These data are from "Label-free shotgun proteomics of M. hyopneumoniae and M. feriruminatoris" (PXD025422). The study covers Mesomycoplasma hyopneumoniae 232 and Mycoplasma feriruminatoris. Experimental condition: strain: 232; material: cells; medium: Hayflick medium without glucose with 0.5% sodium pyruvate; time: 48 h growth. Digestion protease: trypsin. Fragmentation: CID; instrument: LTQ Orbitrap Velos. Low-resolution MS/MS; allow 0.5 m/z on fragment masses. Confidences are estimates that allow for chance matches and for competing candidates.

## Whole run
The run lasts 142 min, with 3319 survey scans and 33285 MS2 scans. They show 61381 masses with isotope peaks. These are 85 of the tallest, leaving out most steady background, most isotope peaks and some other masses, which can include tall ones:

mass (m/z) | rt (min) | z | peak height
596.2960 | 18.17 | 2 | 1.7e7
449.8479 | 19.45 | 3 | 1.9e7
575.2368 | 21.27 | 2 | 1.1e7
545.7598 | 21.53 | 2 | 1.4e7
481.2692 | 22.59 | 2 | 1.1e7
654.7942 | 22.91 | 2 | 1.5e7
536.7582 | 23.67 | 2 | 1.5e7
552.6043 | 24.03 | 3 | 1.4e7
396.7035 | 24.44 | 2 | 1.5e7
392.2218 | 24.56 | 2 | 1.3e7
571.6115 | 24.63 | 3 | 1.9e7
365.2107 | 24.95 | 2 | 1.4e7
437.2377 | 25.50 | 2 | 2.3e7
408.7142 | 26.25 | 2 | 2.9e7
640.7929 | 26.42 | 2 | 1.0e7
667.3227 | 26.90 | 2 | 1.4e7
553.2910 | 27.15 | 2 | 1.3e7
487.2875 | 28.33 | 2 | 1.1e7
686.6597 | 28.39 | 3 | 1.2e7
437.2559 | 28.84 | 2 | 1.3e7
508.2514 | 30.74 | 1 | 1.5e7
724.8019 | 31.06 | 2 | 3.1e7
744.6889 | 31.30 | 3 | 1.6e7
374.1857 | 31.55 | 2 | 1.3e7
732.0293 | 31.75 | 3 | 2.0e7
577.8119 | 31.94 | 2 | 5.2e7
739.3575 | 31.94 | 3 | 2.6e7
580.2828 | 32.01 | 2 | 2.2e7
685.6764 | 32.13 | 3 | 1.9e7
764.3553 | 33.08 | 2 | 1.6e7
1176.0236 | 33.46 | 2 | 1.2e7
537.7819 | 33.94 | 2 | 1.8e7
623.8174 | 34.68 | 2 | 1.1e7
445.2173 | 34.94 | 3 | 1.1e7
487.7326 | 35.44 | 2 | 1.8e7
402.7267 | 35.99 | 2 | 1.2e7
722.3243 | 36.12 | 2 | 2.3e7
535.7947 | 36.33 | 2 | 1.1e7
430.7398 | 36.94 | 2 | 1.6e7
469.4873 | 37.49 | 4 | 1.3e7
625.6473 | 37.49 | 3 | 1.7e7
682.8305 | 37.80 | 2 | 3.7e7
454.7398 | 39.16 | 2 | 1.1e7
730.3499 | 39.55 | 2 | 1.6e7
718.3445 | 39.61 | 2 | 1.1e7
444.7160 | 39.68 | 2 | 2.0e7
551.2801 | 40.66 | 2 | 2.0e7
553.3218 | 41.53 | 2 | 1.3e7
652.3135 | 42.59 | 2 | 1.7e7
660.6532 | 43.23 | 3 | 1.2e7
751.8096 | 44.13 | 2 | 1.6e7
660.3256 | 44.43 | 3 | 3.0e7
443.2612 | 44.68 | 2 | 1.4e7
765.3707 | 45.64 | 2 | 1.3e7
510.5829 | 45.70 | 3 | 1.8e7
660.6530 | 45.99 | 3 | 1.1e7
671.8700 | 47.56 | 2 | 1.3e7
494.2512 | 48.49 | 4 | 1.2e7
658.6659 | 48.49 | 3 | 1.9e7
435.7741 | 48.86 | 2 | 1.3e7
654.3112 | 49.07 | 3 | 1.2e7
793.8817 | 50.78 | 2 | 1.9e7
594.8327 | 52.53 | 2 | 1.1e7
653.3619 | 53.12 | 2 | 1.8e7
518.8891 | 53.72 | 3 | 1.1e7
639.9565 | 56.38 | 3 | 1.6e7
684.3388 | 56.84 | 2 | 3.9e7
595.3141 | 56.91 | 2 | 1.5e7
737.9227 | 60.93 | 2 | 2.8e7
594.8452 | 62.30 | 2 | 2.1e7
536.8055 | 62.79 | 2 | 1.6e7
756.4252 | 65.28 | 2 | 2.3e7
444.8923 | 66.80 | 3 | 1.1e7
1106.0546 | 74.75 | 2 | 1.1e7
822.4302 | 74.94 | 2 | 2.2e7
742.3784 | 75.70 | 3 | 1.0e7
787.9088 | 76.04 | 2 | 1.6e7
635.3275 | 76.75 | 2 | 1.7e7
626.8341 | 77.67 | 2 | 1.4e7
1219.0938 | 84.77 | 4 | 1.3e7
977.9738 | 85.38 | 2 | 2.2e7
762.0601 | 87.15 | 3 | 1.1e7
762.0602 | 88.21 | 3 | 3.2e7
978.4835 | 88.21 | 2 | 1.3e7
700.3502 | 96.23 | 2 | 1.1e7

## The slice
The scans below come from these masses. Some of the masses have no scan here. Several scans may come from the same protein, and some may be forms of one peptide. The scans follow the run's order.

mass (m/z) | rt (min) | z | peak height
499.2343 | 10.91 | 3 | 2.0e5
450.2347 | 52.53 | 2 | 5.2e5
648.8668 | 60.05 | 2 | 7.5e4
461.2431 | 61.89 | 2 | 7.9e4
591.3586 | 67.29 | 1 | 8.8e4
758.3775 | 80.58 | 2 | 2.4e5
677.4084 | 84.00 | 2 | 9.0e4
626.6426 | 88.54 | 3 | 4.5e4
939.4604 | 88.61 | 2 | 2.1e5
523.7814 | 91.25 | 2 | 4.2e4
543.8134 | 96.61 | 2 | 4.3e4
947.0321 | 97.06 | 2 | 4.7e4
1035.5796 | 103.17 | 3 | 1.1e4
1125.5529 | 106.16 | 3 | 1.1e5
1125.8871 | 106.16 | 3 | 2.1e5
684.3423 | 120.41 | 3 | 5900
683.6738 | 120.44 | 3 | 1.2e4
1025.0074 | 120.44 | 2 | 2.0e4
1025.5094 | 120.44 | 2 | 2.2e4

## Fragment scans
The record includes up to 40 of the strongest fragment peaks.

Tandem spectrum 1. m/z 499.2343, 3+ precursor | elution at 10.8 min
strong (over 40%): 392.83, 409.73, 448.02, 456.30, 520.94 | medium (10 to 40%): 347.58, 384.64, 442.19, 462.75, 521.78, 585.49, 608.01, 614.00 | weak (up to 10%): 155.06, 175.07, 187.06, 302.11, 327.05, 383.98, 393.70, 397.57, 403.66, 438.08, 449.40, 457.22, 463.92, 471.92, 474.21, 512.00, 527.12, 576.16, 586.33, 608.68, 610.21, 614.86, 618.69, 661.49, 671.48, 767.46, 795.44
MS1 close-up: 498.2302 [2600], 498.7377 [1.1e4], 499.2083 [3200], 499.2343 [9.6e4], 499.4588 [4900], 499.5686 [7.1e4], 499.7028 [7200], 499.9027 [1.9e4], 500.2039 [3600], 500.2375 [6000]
Ion assignments: -
Sequences that fit: not identified

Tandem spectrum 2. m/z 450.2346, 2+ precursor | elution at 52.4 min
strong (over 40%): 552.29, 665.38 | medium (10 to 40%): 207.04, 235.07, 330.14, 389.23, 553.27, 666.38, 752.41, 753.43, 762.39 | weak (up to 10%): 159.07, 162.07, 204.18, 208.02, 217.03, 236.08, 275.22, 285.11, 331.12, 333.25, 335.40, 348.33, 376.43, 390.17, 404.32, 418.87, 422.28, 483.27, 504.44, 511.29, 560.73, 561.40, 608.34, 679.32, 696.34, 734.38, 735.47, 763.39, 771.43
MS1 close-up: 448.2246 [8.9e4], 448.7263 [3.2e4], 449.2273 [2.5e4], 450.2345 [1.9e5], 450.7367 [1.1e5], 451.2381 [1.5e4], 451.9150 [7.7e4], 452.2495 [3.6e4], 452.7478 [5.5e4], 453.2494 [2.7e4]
Ion assignments: y2 +GK = 204.18 | y3 +A = 275.22 | y4 +N = 389.23 | y5 +Y = 552.29 | y6 +I = 665.38 | y6 2+ = 333.25 | y7 +S = 752.41 | b2 +FS = 235.07 | b3 +I = 348.33 | b4 +Y = 511.29 | b6 +NA = 696.34 | y7-H2O = 734.38 | b2-H2O = 217.03 | b3-H2O = 330.14 | a2 = 207.04 | a4 = 483.27 | y4 M+1 = 390.17 | y5 M+1 = 553.27 | y6 M+1 = 666.38
Sequences that fit:
1. FSIYNAGK [0.99]

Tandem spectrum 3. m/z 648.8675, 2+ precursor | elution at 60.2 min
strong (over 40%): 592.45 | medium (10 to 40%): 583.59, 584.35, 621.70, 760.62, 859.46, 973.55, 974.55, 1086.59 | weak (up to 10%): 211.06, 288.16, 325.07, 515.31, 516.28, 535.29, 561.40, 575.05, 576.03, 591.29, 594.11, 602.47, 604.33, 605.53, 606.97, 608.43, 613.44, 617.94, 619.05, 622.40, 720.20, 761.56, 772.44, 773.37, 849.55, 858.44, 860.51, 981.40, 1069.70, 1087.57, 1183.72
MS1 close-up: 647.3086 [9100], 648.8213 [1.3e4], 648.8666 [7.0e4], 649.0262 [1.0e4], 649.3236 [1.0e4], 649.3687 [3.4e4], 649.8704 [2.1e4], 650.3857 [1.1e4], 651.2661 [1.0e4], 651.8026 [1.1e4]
Ion assignments: y2 +LR = 288.16 | y4 +NI = 515.31 | y6 +QE = 772.44 | y7 +S = 859.46 | y8 +N = 973.55 | y9 +L = 1086.59 | y10 +P = 1183.72 | y10 2+ = 592.45 | b2 +IP = 211.06 | y10-H2O 2+ = 583.59 | y4 M+1 = 516.28 | y6 M+1 = 773.37 | y7 M+1 = 860.51 | y8 M+1 = 974.55 | y9 M+1 = 1087.57
Sequences that fit:
1. IPLNSQENILR [0.99]

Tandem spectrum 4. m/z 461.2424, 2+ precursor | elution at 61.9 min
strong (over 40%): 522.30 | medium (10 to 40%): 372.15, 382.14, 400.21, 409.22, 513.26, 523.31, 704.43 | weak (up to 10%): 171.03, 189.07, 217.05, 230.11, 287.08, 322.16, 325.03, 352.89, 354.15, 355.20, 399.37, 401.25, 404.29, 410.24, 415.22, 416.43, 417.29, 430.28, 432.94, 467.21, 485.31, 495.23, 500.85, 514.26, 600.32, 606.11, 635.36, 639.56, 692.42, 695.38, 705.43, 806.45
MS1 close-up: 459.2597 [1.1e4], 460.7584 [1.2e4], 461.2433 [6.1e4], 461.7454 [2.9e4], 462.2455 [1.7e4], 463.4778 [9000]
Ion assignments: y2 +FR = 322.16 | y3 +S = 409.22 | y4 +I = 522.30 | y5 +I = 635.36 | y6 +G = 692.42 | y7 2+ +D = 404.29 | b4 = 287.08 | b5 +I = 400.21 | b6 +I = 513.26 | b7 +S = 600.32 | b5-H2O = 382.14 | b6-H2O = 495.23 | a5 = 372.15 | a6 = 485.31 | b5 M+1 = 401.25 | y3 M+1 = 410.24 | b6 M+1 = 514.26 | y4 M+1 = 523.31
Sequences that fit:
1. GGDGIISFR [0.99]

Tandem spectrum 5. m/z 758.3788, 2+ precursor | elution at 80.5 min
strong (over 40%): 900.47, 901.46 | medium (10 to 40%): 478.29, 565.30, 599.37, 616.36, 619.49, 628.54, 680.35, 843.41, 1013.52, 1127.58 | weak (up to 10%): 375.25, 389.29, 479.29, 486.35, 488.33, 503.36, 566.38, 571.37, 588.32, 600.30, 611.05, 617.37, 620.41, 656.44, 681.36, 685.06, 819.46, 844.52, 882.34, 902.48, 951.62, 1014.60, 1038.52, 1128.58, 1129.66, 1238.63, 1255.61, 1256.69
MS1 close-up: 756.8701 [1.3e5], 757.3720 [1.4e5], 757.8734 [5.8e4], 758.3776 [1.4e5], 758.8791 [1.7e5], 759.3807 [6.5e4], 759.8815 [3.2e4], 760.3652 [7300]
Ion assignments: y4 = 478.29 | y5 +S = 565.30 | y6 +D = 680.35 | y7 +Y = 843.41 | y8 +G = 900.47 | y9 +L = 1013.52 | y10 +N = 1127.58 | y11 +Q = 1255.61 | y11 2+ = 628.54 | y12 2+ +L = 685.06 | b3 +FLQ = 389.29 | b4 +N = 503.36 | b5 +L = 616.36 | b8 +GYD = 951.62 | b9 +S = 1038.52 | y8-H2O = 882.34 | y11-NH3 = 1238.63 | y11-H2O 2+ = 619.49 | b4-NH3 = 486.35 | b5-NH3 = 599.37 | b6-NH3 = 656.44 | b7-NH3 = 819.46 | a5 = 588.32 | y4 M+1 = 479.29 | y5 M+1 = 566.38 | b5-NH3 M+1 = 600.30 | b5 M+1 = 617.37 | y6 M+1 = 681.36 | y7 M+1 = 844.52 | y8 M+1 = 901.46 | y9 M+1 = 1014.60 | y10 M+1 = 1128.58 | y11 M+1 = 1256.69
Sequences that fit:
1. FLQNLGYDSPFSK [0.99]

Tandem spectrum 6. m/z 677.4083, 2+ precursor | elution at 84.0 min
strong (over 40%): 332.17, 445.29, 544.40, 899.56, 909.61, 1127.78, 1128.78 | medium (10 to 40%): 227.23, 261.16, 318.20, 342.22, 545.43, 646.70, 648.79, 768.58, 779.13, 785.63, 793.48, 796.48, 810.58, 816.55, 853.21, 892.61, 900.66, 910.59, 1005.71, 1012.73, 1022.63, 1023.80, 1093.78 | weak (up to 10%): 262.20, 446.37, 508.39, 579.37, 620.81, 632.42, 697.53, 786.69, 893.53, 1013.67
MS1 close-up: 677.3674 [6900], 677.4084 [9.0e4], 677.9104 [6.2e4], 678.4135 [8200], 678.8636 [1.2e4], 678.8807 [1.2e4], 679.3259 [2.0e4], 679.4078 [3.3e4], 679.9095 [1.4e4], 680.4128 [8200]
Ion assignments: y2 +NK = 261.16 | y3 +A = 332.17 | y4 +I = 445.29 | y5 +V = 544.40 | y7 +QI = 785.63 | y8 +N = 899.56 | y9 +L = 1012.73 | y10 +D = 1127.78 | b2 +LL = 227.23 | b3 +D = 342.22 | b6 +LNQ = 697.53 | b7 +I = 810.58 | b8 +V = 909.61 | b9 +I = 1022.63 | b10 +A = 1093.78 | b7-NH3 = 793.48 | b8-NH3 = 892.61 | b9-NH3 = 1005.71 | y4 M+1 = 446.37 | y5 M+1 = 545.43 | y7 M+1 = 786.69 | b8-NH3 M+1 = 893.53 | y8 M+1 = 900.66 | b8 M+1 = 910.59 | y9 M+1 = 1013.67 | b9 M+1 = 1023.80 | y10 M+1 = 1128.78
Sequences that fit:
1. LLDLNQIVIANK [0.99]

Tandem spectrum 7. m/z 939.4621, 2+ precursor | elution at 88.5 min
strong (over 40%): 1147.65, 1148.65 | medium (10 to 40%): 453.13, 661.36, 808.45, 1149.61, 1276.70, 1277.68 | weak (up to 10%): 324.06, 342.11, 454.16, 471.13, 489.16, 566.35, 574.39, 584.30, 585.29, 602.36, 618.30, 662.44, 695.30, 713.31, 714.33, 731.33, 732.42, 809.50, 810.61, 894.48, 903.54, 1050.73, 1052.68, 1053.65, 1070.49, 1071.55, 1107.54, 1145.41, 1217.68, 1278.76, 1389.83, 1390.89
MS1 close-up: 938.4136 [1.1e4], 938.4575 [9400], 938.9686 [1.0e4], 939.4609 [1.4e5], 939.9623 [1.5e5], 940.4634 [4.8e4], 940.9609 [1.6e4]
Ion assignments: y5 = 574.39 | y6 +S = 661.36 | y7 +F = 808.45 | y9 +EI = 1050.73 | y10 +P = 1147.65 | y11 +E = 1276.70 | y12 +I = 1389.83 | b4 = 489.16 | b5 +I = 602.36 | b6 +E = 731.33 | b9 +PEI = 1070.49 | b10 +F = 1217.68 | y8-H2O = 903.54 | b3-H2O = 342.11 | b4-H2O = 471.13 | b5-H2O = 584.30 | b6-H2O = 713.31 | y6 M+1 = 662.44 | b6 M+1 = 732.42 | y7 M+1 = 809.50 | b9 M+1 = 1071.55 | y10 M+1 = 1148.65 | y11 M+1 = 1277.68 | y12 M+1 = 1390.89
Sequences that fit:
1. EETEIEPEIFSQLSAR [0.99]

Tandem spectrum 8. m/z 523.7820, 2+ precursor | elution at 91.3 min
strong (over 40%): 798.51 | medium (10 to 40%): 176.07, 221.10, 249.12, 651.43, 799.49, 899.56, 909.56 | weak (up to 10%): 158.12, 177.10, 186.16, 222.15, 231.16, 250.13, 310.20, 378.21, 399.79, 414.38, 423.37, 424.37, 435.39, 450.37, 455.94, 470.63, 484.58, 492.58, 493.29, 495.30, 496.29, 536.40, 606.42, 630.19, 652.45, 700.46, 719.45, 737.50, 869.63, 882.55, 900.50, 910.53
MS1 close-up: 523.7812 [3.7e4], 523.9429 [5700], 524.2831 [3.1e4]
Ion assignments: y2 +YK = 310.20 | y3 +L = 423.37 | y4 +L = 536.40 | y5 +D = 651.43 | y6 +F = 798.51 | y6 2+ = 399.79 | y7 +T = 899.56 | y7 2+ = 450.37 | b2 +FT = 249.12 | b6 = 737.50 | b7 +Y = 900.50 | b3-H2O = 378.21 | b4-H2O = 493.29 | b6-H2O = 719.45 | a2 = 221.10 | y3 M+1 = 424.37 | y5 M+1 = 652.45 | y6 M+1 = 799.49
Sequences that fit:
1. FTFDLLYK [0.99]

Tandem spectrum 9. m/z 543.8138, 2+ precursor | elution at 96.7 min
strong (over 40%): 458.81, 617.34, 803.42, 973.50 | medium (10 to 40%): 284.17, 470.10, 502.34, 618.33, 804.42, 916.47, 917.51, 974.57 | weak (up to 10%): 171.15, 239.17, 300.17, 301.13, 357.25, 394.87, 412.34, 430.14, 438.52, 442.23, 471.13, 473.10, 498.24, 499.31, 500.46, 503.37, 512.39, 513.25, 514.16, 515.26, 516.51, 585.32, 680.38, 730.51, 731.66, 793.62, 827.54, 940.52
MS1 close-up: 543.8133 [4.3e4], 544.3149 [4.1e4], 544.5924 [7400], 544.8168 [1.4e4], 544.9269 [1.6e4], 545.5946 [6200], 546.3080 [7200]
Ion assignments: y4 = 502.34 | y5 +D = 617.34 | y6 +W = 803.42 | y7 +L = 916.47 | y7 2+ = 458.81 | y8 +G = 973.50 | b2 +IG = 171.15 | b3 +L = 284.17 | b4 +W = 470.10 | b5 +D = 585.32 | b7 +EL = 827.54 | b8 +I = 940.52 | y5-H2O 2+ = 300.17 | a4 = 442.23 | b4 M+1 = 471.13 | y4 M+1 = 503.37 | y5 M+1 = 618.33 | y6 M+1 = 804.42 | y7 M+1 = 917.51 | y8 M+1 = 974.57
Sequences that fit:
1. IGLWDELIK [0.99]

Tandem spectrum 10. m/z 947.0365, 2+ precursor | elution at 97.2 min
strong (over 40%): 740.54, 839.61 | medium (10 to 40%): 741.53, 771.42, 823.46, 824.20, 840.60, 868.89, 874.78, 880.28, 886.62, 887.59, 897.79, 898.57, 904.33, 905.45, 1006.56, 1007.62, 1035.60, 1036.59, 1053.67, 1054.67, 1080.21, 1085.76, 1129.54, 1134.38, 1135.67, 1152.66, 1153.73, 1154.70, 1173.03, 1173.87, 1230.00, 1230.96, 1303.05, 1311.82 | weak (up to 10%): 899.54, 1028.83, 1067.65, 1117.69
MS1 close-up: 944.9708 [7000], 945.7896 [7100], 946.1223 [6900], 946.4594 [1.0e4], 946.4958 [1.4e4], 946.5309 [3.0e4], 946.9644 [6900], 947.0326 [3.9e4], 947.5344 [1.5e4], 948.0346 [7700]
Ion assignments: y7 = 740.54 | y8 +V = 839.61 | y10 +TL = 1053.67 | y11 +T = 1154.70 | b10 = 1152.66 | b9-H2O = 1035.60 | b10-NH3 = 1135.67 | y7 M+1 = 741.53 | y8 M+1 = 840.60 | y10 M+1 = 1054.67 | b10 M+1 = 1153.73
Sequences that fit:
1. IANYEFTTLVPQLGVVK selected as M+1 [0.70]
2. IAN(+0.98)YEFTTLVPQLGVVK [0.05]
3. something else [0.25]
A deamidated peptide is hard to tell from a heavier isotope of the unmodified one.

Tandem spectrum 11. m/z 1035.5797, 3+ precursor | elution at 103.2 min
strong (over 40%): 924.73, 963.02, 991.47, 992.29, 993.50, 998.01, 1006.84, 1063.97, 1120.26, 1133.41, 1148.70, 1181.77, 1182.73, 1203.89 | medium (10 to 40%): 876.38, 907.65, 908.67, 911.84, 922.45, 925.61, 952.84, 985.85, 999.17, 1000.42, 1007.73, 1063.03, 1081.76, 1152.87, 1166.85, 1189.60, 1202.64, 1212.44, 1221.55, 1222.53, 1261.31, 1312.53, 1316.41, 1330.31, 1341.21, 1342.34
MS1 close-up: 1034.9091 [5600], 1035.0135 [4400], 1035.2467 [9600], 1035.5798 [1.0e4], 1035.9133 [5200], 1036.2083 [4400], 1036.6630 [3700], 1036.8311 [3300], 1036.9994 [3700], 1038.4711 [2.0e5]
Ion assignments: -
Sequences that fit: no peptide assigned

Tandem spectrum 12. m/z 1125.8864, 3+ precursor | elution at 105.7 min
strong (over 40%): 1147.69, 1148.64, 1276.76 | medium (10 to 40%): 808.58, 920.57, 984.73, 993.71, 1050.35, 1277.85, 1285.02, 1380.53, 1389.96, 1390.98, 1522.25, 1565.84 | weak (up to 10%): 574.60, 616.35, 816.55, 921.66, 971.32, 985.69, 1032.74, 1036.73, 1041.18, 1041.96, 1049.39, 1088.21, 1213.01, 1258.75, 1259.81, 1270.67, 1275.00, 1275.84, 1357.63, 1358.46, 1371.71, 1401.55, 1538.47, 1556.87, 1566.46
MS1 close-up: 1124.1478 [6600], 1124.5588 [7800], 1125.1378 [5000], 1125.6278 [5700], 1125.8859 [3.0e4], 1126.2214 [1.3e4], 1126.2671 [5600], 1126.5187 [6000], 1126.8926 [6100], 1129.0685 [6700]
Ion assignments: y7 = 808.58 | y10 +PEI = 1147.69 | y11 +E = 1276.76 | y12 +I = 1389.96 | y21 2+ = 1213.01 | y24 2+ +GYD = 1380.53 | b5 = 616.35 | b17 2+ = 993.71 | b18 2+ +I = 1050.35 | b23 2+ = 1357.63 | b24 2+ +S = 1401.55 | y9-H2O = 1032.74 | y11-H2O = 1258.75 | y11-NH3 = 1259.81 | b17-H2O 2+ = 984.73 | b18-H2O 2+ = 1041.18 | y10 M+1 = 1148.64 | y11 M+1 = 1277.85 | y12 M+1 = 1390.98
Sequences that fit:
1. FLQNLGYDSPFSKEETEIEPEIFSQLSAR selected as M+1 [0.70]
2. FLQN(+0.98)LGYDSPFSKEETEIEPEIFSQLSAR [0.15]
3. something else [0.15]
A deamidated peptide is hard to tell from a heavier isotope of the unmodified one.

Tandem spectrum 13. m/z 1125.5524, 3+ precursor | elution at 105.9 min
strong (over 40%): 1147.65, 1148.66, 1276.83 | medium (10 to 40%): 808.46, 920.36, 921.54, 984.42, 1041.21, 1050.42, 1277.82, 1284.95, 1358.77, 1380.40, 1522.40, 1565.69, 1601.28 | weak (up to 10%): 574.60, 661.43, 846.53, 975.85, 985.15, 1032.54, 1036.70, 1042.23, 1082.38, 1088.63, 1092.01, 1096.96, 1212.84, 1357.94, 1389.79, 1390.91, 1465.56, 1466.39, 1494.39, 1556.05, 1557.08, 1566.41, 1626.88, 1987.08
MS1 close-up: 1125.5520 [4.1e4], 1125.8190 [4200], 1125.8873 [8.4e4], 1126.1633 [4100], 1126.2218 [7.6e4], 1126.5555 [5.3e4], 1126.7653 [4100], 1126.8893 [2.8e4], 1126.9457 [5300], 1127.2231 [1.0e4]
Relative to scan 7, this peptide measures about 1496.73 Da heavier. The peaks in common include scan 7's y6, y7, y10, y11 and y12.
Ion assignments: y6 = 661.43 | y7 +F = 808.46 | y8 +I = 921.54 | y10 +PE = 1147.65 | y10 2+ = 574.60 | y11 +E = 1276.83 | y12 +I = 1389.79 | y21 2+ = 1212.84 | y24 2+ +GYD = 1380.40 | b14 = 1626.88 | b23 2+ = 1357.94 | b25 2+ +SQ = 1465.56 | b27 2+ +LS = 1565.69 | y9-H2O = 1032.54 | b17-H2O 2+ = 984.42 | b18-H2O 2+ = 1041.21 | b18 2+ or y9 = 1050.42 | y10 M+1 = 1148.66 | y11 M+1 = 1277.82 | y12 M+1 = 1390.91
Sequences that fit:
1. FLQNLGYDSPFSKEETEIEPEIFSQLSAR [0.90]

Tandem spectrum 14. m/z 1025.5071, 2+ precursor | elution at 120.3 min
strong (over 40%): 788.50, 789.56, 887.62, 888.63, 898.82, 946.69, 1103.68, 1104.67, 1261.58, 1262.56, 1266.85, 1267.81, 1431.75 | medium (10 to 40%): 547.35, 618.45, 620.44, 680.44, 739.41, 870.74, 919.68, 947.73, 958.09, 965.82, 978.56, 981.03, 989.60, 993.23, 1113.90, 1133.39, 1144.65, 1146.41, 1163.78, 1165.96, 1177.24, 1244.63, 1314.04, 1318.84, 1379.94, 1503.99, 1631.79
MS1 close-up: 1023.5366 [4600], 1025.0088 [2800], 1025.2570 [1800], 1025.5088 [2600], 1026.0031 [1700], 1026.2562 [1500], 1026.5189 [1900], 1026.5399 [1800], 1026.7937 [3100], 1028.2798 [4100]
Ion assignments: y5 = 547.35 | y6 +A = 618.45 | y8 +GL = 788.50 | y9 +V = 887.62 | y11 +SE = 1103.68 | y12 +Y = 1266.85 | y13 +L = 1379.94 | b7 = 946.69 | b10 +SEV = 1261.58 | b11 +G = 1318.84 | b12 +L = 1431.75 | b14 +AE = 1631.79 | b9-H2O = 1144.65 | b10-NH3 = 1244.63 | y8 M+1 = 789.56 | y9 M+1 = 888.63 | b7 M+1 = 947.73 | y11 M+1 = 1104.67
Sequences that fit:
1. DYLYDLYSEVGLAESAIK selected as M+1 [0.99]

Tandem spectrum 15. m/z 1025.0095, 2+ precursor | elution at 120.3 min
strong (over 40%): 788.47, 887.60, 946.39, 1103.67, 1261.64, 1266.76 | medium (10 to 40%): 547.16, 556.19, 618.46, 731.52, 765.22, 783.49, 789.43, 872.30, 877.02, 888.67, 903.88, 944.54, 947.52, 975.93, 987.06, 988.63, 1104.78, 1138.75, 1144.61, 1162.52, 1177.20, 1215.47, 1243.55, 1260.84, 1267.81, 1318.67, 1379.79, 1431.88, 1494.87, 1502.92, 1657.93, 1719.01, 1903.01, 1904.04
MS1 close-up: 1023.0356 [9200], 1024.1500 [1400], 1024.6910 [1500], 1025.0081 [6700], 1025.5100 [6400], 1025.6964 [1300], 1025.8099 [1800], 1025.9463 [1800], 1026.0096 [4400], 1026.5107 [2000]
Ion assignments: y6 = 618.46 | y7 +L = 731.52 | y8 +G = 788.47 | y9 +V = 887.60 | y11 +SE = 1103.67 | y12 +Y = 1266.76 | y13 +L = 1379.79 | y14 +D = 1494.87 | y15 +Y = 1657.93 | b6 = 783.49 | b7 +Y = 946.39 | b9 +SE = 1162.52 | b10 +V = 1261.64 | b11 +G = 1318.67 | b12 +L = 1431.88 | b13 +A = 1502.92 | b17 = 1903.01 | y16-H2O 2+ = 877.02 | b9-H2O = 1144.61 | b10-H2O = 1243.55 | y8 M+1 = 789.43 | y9 M+1 = 888.67 | b7 M+1 = 947.52 | y11 M+1 = 1104.78 | y12 M+1 = 1267.81 | b17 M+1 = 1904.04
Sequences that fit:
1. DYLYDLYSEVGLAESAIK [0.99]

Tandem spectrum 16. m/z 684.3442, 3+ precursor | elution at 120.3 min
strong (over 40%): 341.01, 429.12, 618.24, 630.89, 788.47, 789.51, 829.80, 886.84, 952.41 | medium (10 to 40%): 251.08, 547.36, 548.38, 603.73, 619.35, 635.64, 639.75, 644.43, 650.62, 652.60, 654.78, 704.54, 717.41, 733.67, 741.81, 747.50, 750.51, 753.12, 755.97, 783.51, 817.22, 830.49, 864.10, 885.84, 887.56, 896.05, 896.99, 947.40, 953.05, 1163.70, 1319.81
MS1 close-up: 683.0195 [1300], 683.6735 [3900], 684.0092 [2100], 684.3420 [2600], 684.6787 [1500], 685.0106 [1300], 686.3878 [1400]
Ion assignments: y5 = 547.36 | y6 +A = 618.24 | y8 +GL = 788.47 | y9 +V = 887.56 | y15 2+ = 829.80 | y16 2+ +L = 885.84 | b6 = 783.51 | b17 2+ = 952.41 | a2 = 251.08 | y6 M+1 = 619.35
Sequences that fit:
1. DYLYDLYSEVGLAESAIK selected as M+2 [0.90]

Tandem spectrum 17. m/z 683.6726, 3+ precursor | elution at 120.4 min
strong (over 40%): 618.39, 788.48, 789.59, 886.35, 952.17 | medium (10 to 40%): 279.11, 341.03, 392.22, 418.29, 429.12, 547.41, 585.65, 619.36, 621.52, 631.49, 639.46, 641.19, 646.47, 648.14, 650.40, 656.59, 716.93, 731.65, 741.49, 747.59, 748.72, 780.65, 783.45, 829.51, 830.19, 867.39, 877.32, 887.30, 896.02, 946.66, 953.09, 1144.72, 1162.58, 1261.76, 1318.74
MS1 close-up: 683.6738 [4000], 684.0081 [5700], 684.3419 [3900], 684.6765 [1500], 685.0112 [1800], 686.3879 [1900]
Same neutral mass as scan 15, in a different charge state and at about the same time. The peaks in common include scan 15's b6, b9, b11, y6 and y8.
Ion assignments: y4 = 418.29 | y5 +E = 547.41 | y6 +A = 618.39 | y8 +GL = 788.48 | y15 2+ = 829.51 | b2 +DY = 279.11 | b3 +L = 392.22 | b6 +YDL = 783.45 | b9 +YSE = 1162.58 | b10 2+ +V = 631.49 | b11 +G = 1318.74 | b17 2+ = 952.17 | y16 2+ or b16-H2O 2+ = 886.35 | y6 M+1 = 619.36 | y8 M+1 = 789.59
Sequences that fit:
1. DYLYDLYSEVGLAESAIK [0.99]

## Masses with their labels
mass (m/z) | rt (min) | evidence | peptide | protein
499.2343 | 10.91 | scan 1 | unlabelled | -
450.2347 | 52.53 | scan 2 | FSIYNAGK | nrdF
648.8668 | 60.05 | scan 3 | IPLNSQENILR | obg
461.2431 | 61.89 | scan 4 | GGDGIISFR | obg
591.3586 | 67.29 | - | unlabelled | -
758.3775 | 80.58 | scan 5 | FLQNLGYDSPFSK | nrdF
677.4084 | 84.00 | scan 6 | LLDLNQIVIANK | obg
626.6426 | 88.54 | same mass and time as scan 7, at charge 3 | EETEIEPEIFSQLSAR | nrdF
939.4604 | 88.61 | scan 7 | EETEIEPEIFSQLSAR | nrdF
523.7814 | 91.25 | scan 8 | FTFDLLYK | nrdF
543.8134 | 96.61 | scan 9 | IGLWDELIK | obg
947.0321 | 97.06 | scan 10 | IANYEFTTLVPQLGVVK selected as M+1 (uncertain) | obg, if the peptide is right
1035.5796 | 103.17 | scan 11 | unlabelled | -
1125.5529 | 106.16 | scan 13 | FLQNLGYDSPFSKEETEIEPEIFSQLSAR | nrdF
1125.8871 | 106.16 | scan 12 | FLQNLGYDSPFSKEETEIEPEIFSQLSAR selected as M+1 (uncertain) | nrdF
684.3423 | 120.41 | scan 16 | DYLYDLYSEVGLAESAIK selected as M+2 | nrdF
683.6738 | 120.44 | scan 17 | DYLYDLYSEVGLAESAIK | nrdF
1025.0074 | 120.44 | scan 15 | DYLYDLYSEVGLAESAIK | nrdF
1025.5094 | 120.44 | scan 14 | DYLYDLYSEVGLAESAIK selected as M+1 | nrdF

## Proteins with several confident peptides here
- Scans 2, 5, 7, 8, 12, 13, 14, 15, 16 and 17: 6 peptides of ribonucleoside-diphosphate reductase (nrdF, Q601P5, Mesomycoplasma hyopneumoniae). These scans cover residues 255-262 and 269-323 of its 353 residues.
- Scans 3, 4, 6 and 9: 4 peptides of GTPase Obg (obg, Q602A7, Mesomycoplasma hyopneumoniae). These scans cover residues 16-24, 268-279, 374-384 and 392-400 of its 419 residues. Scan 10 may belong here too.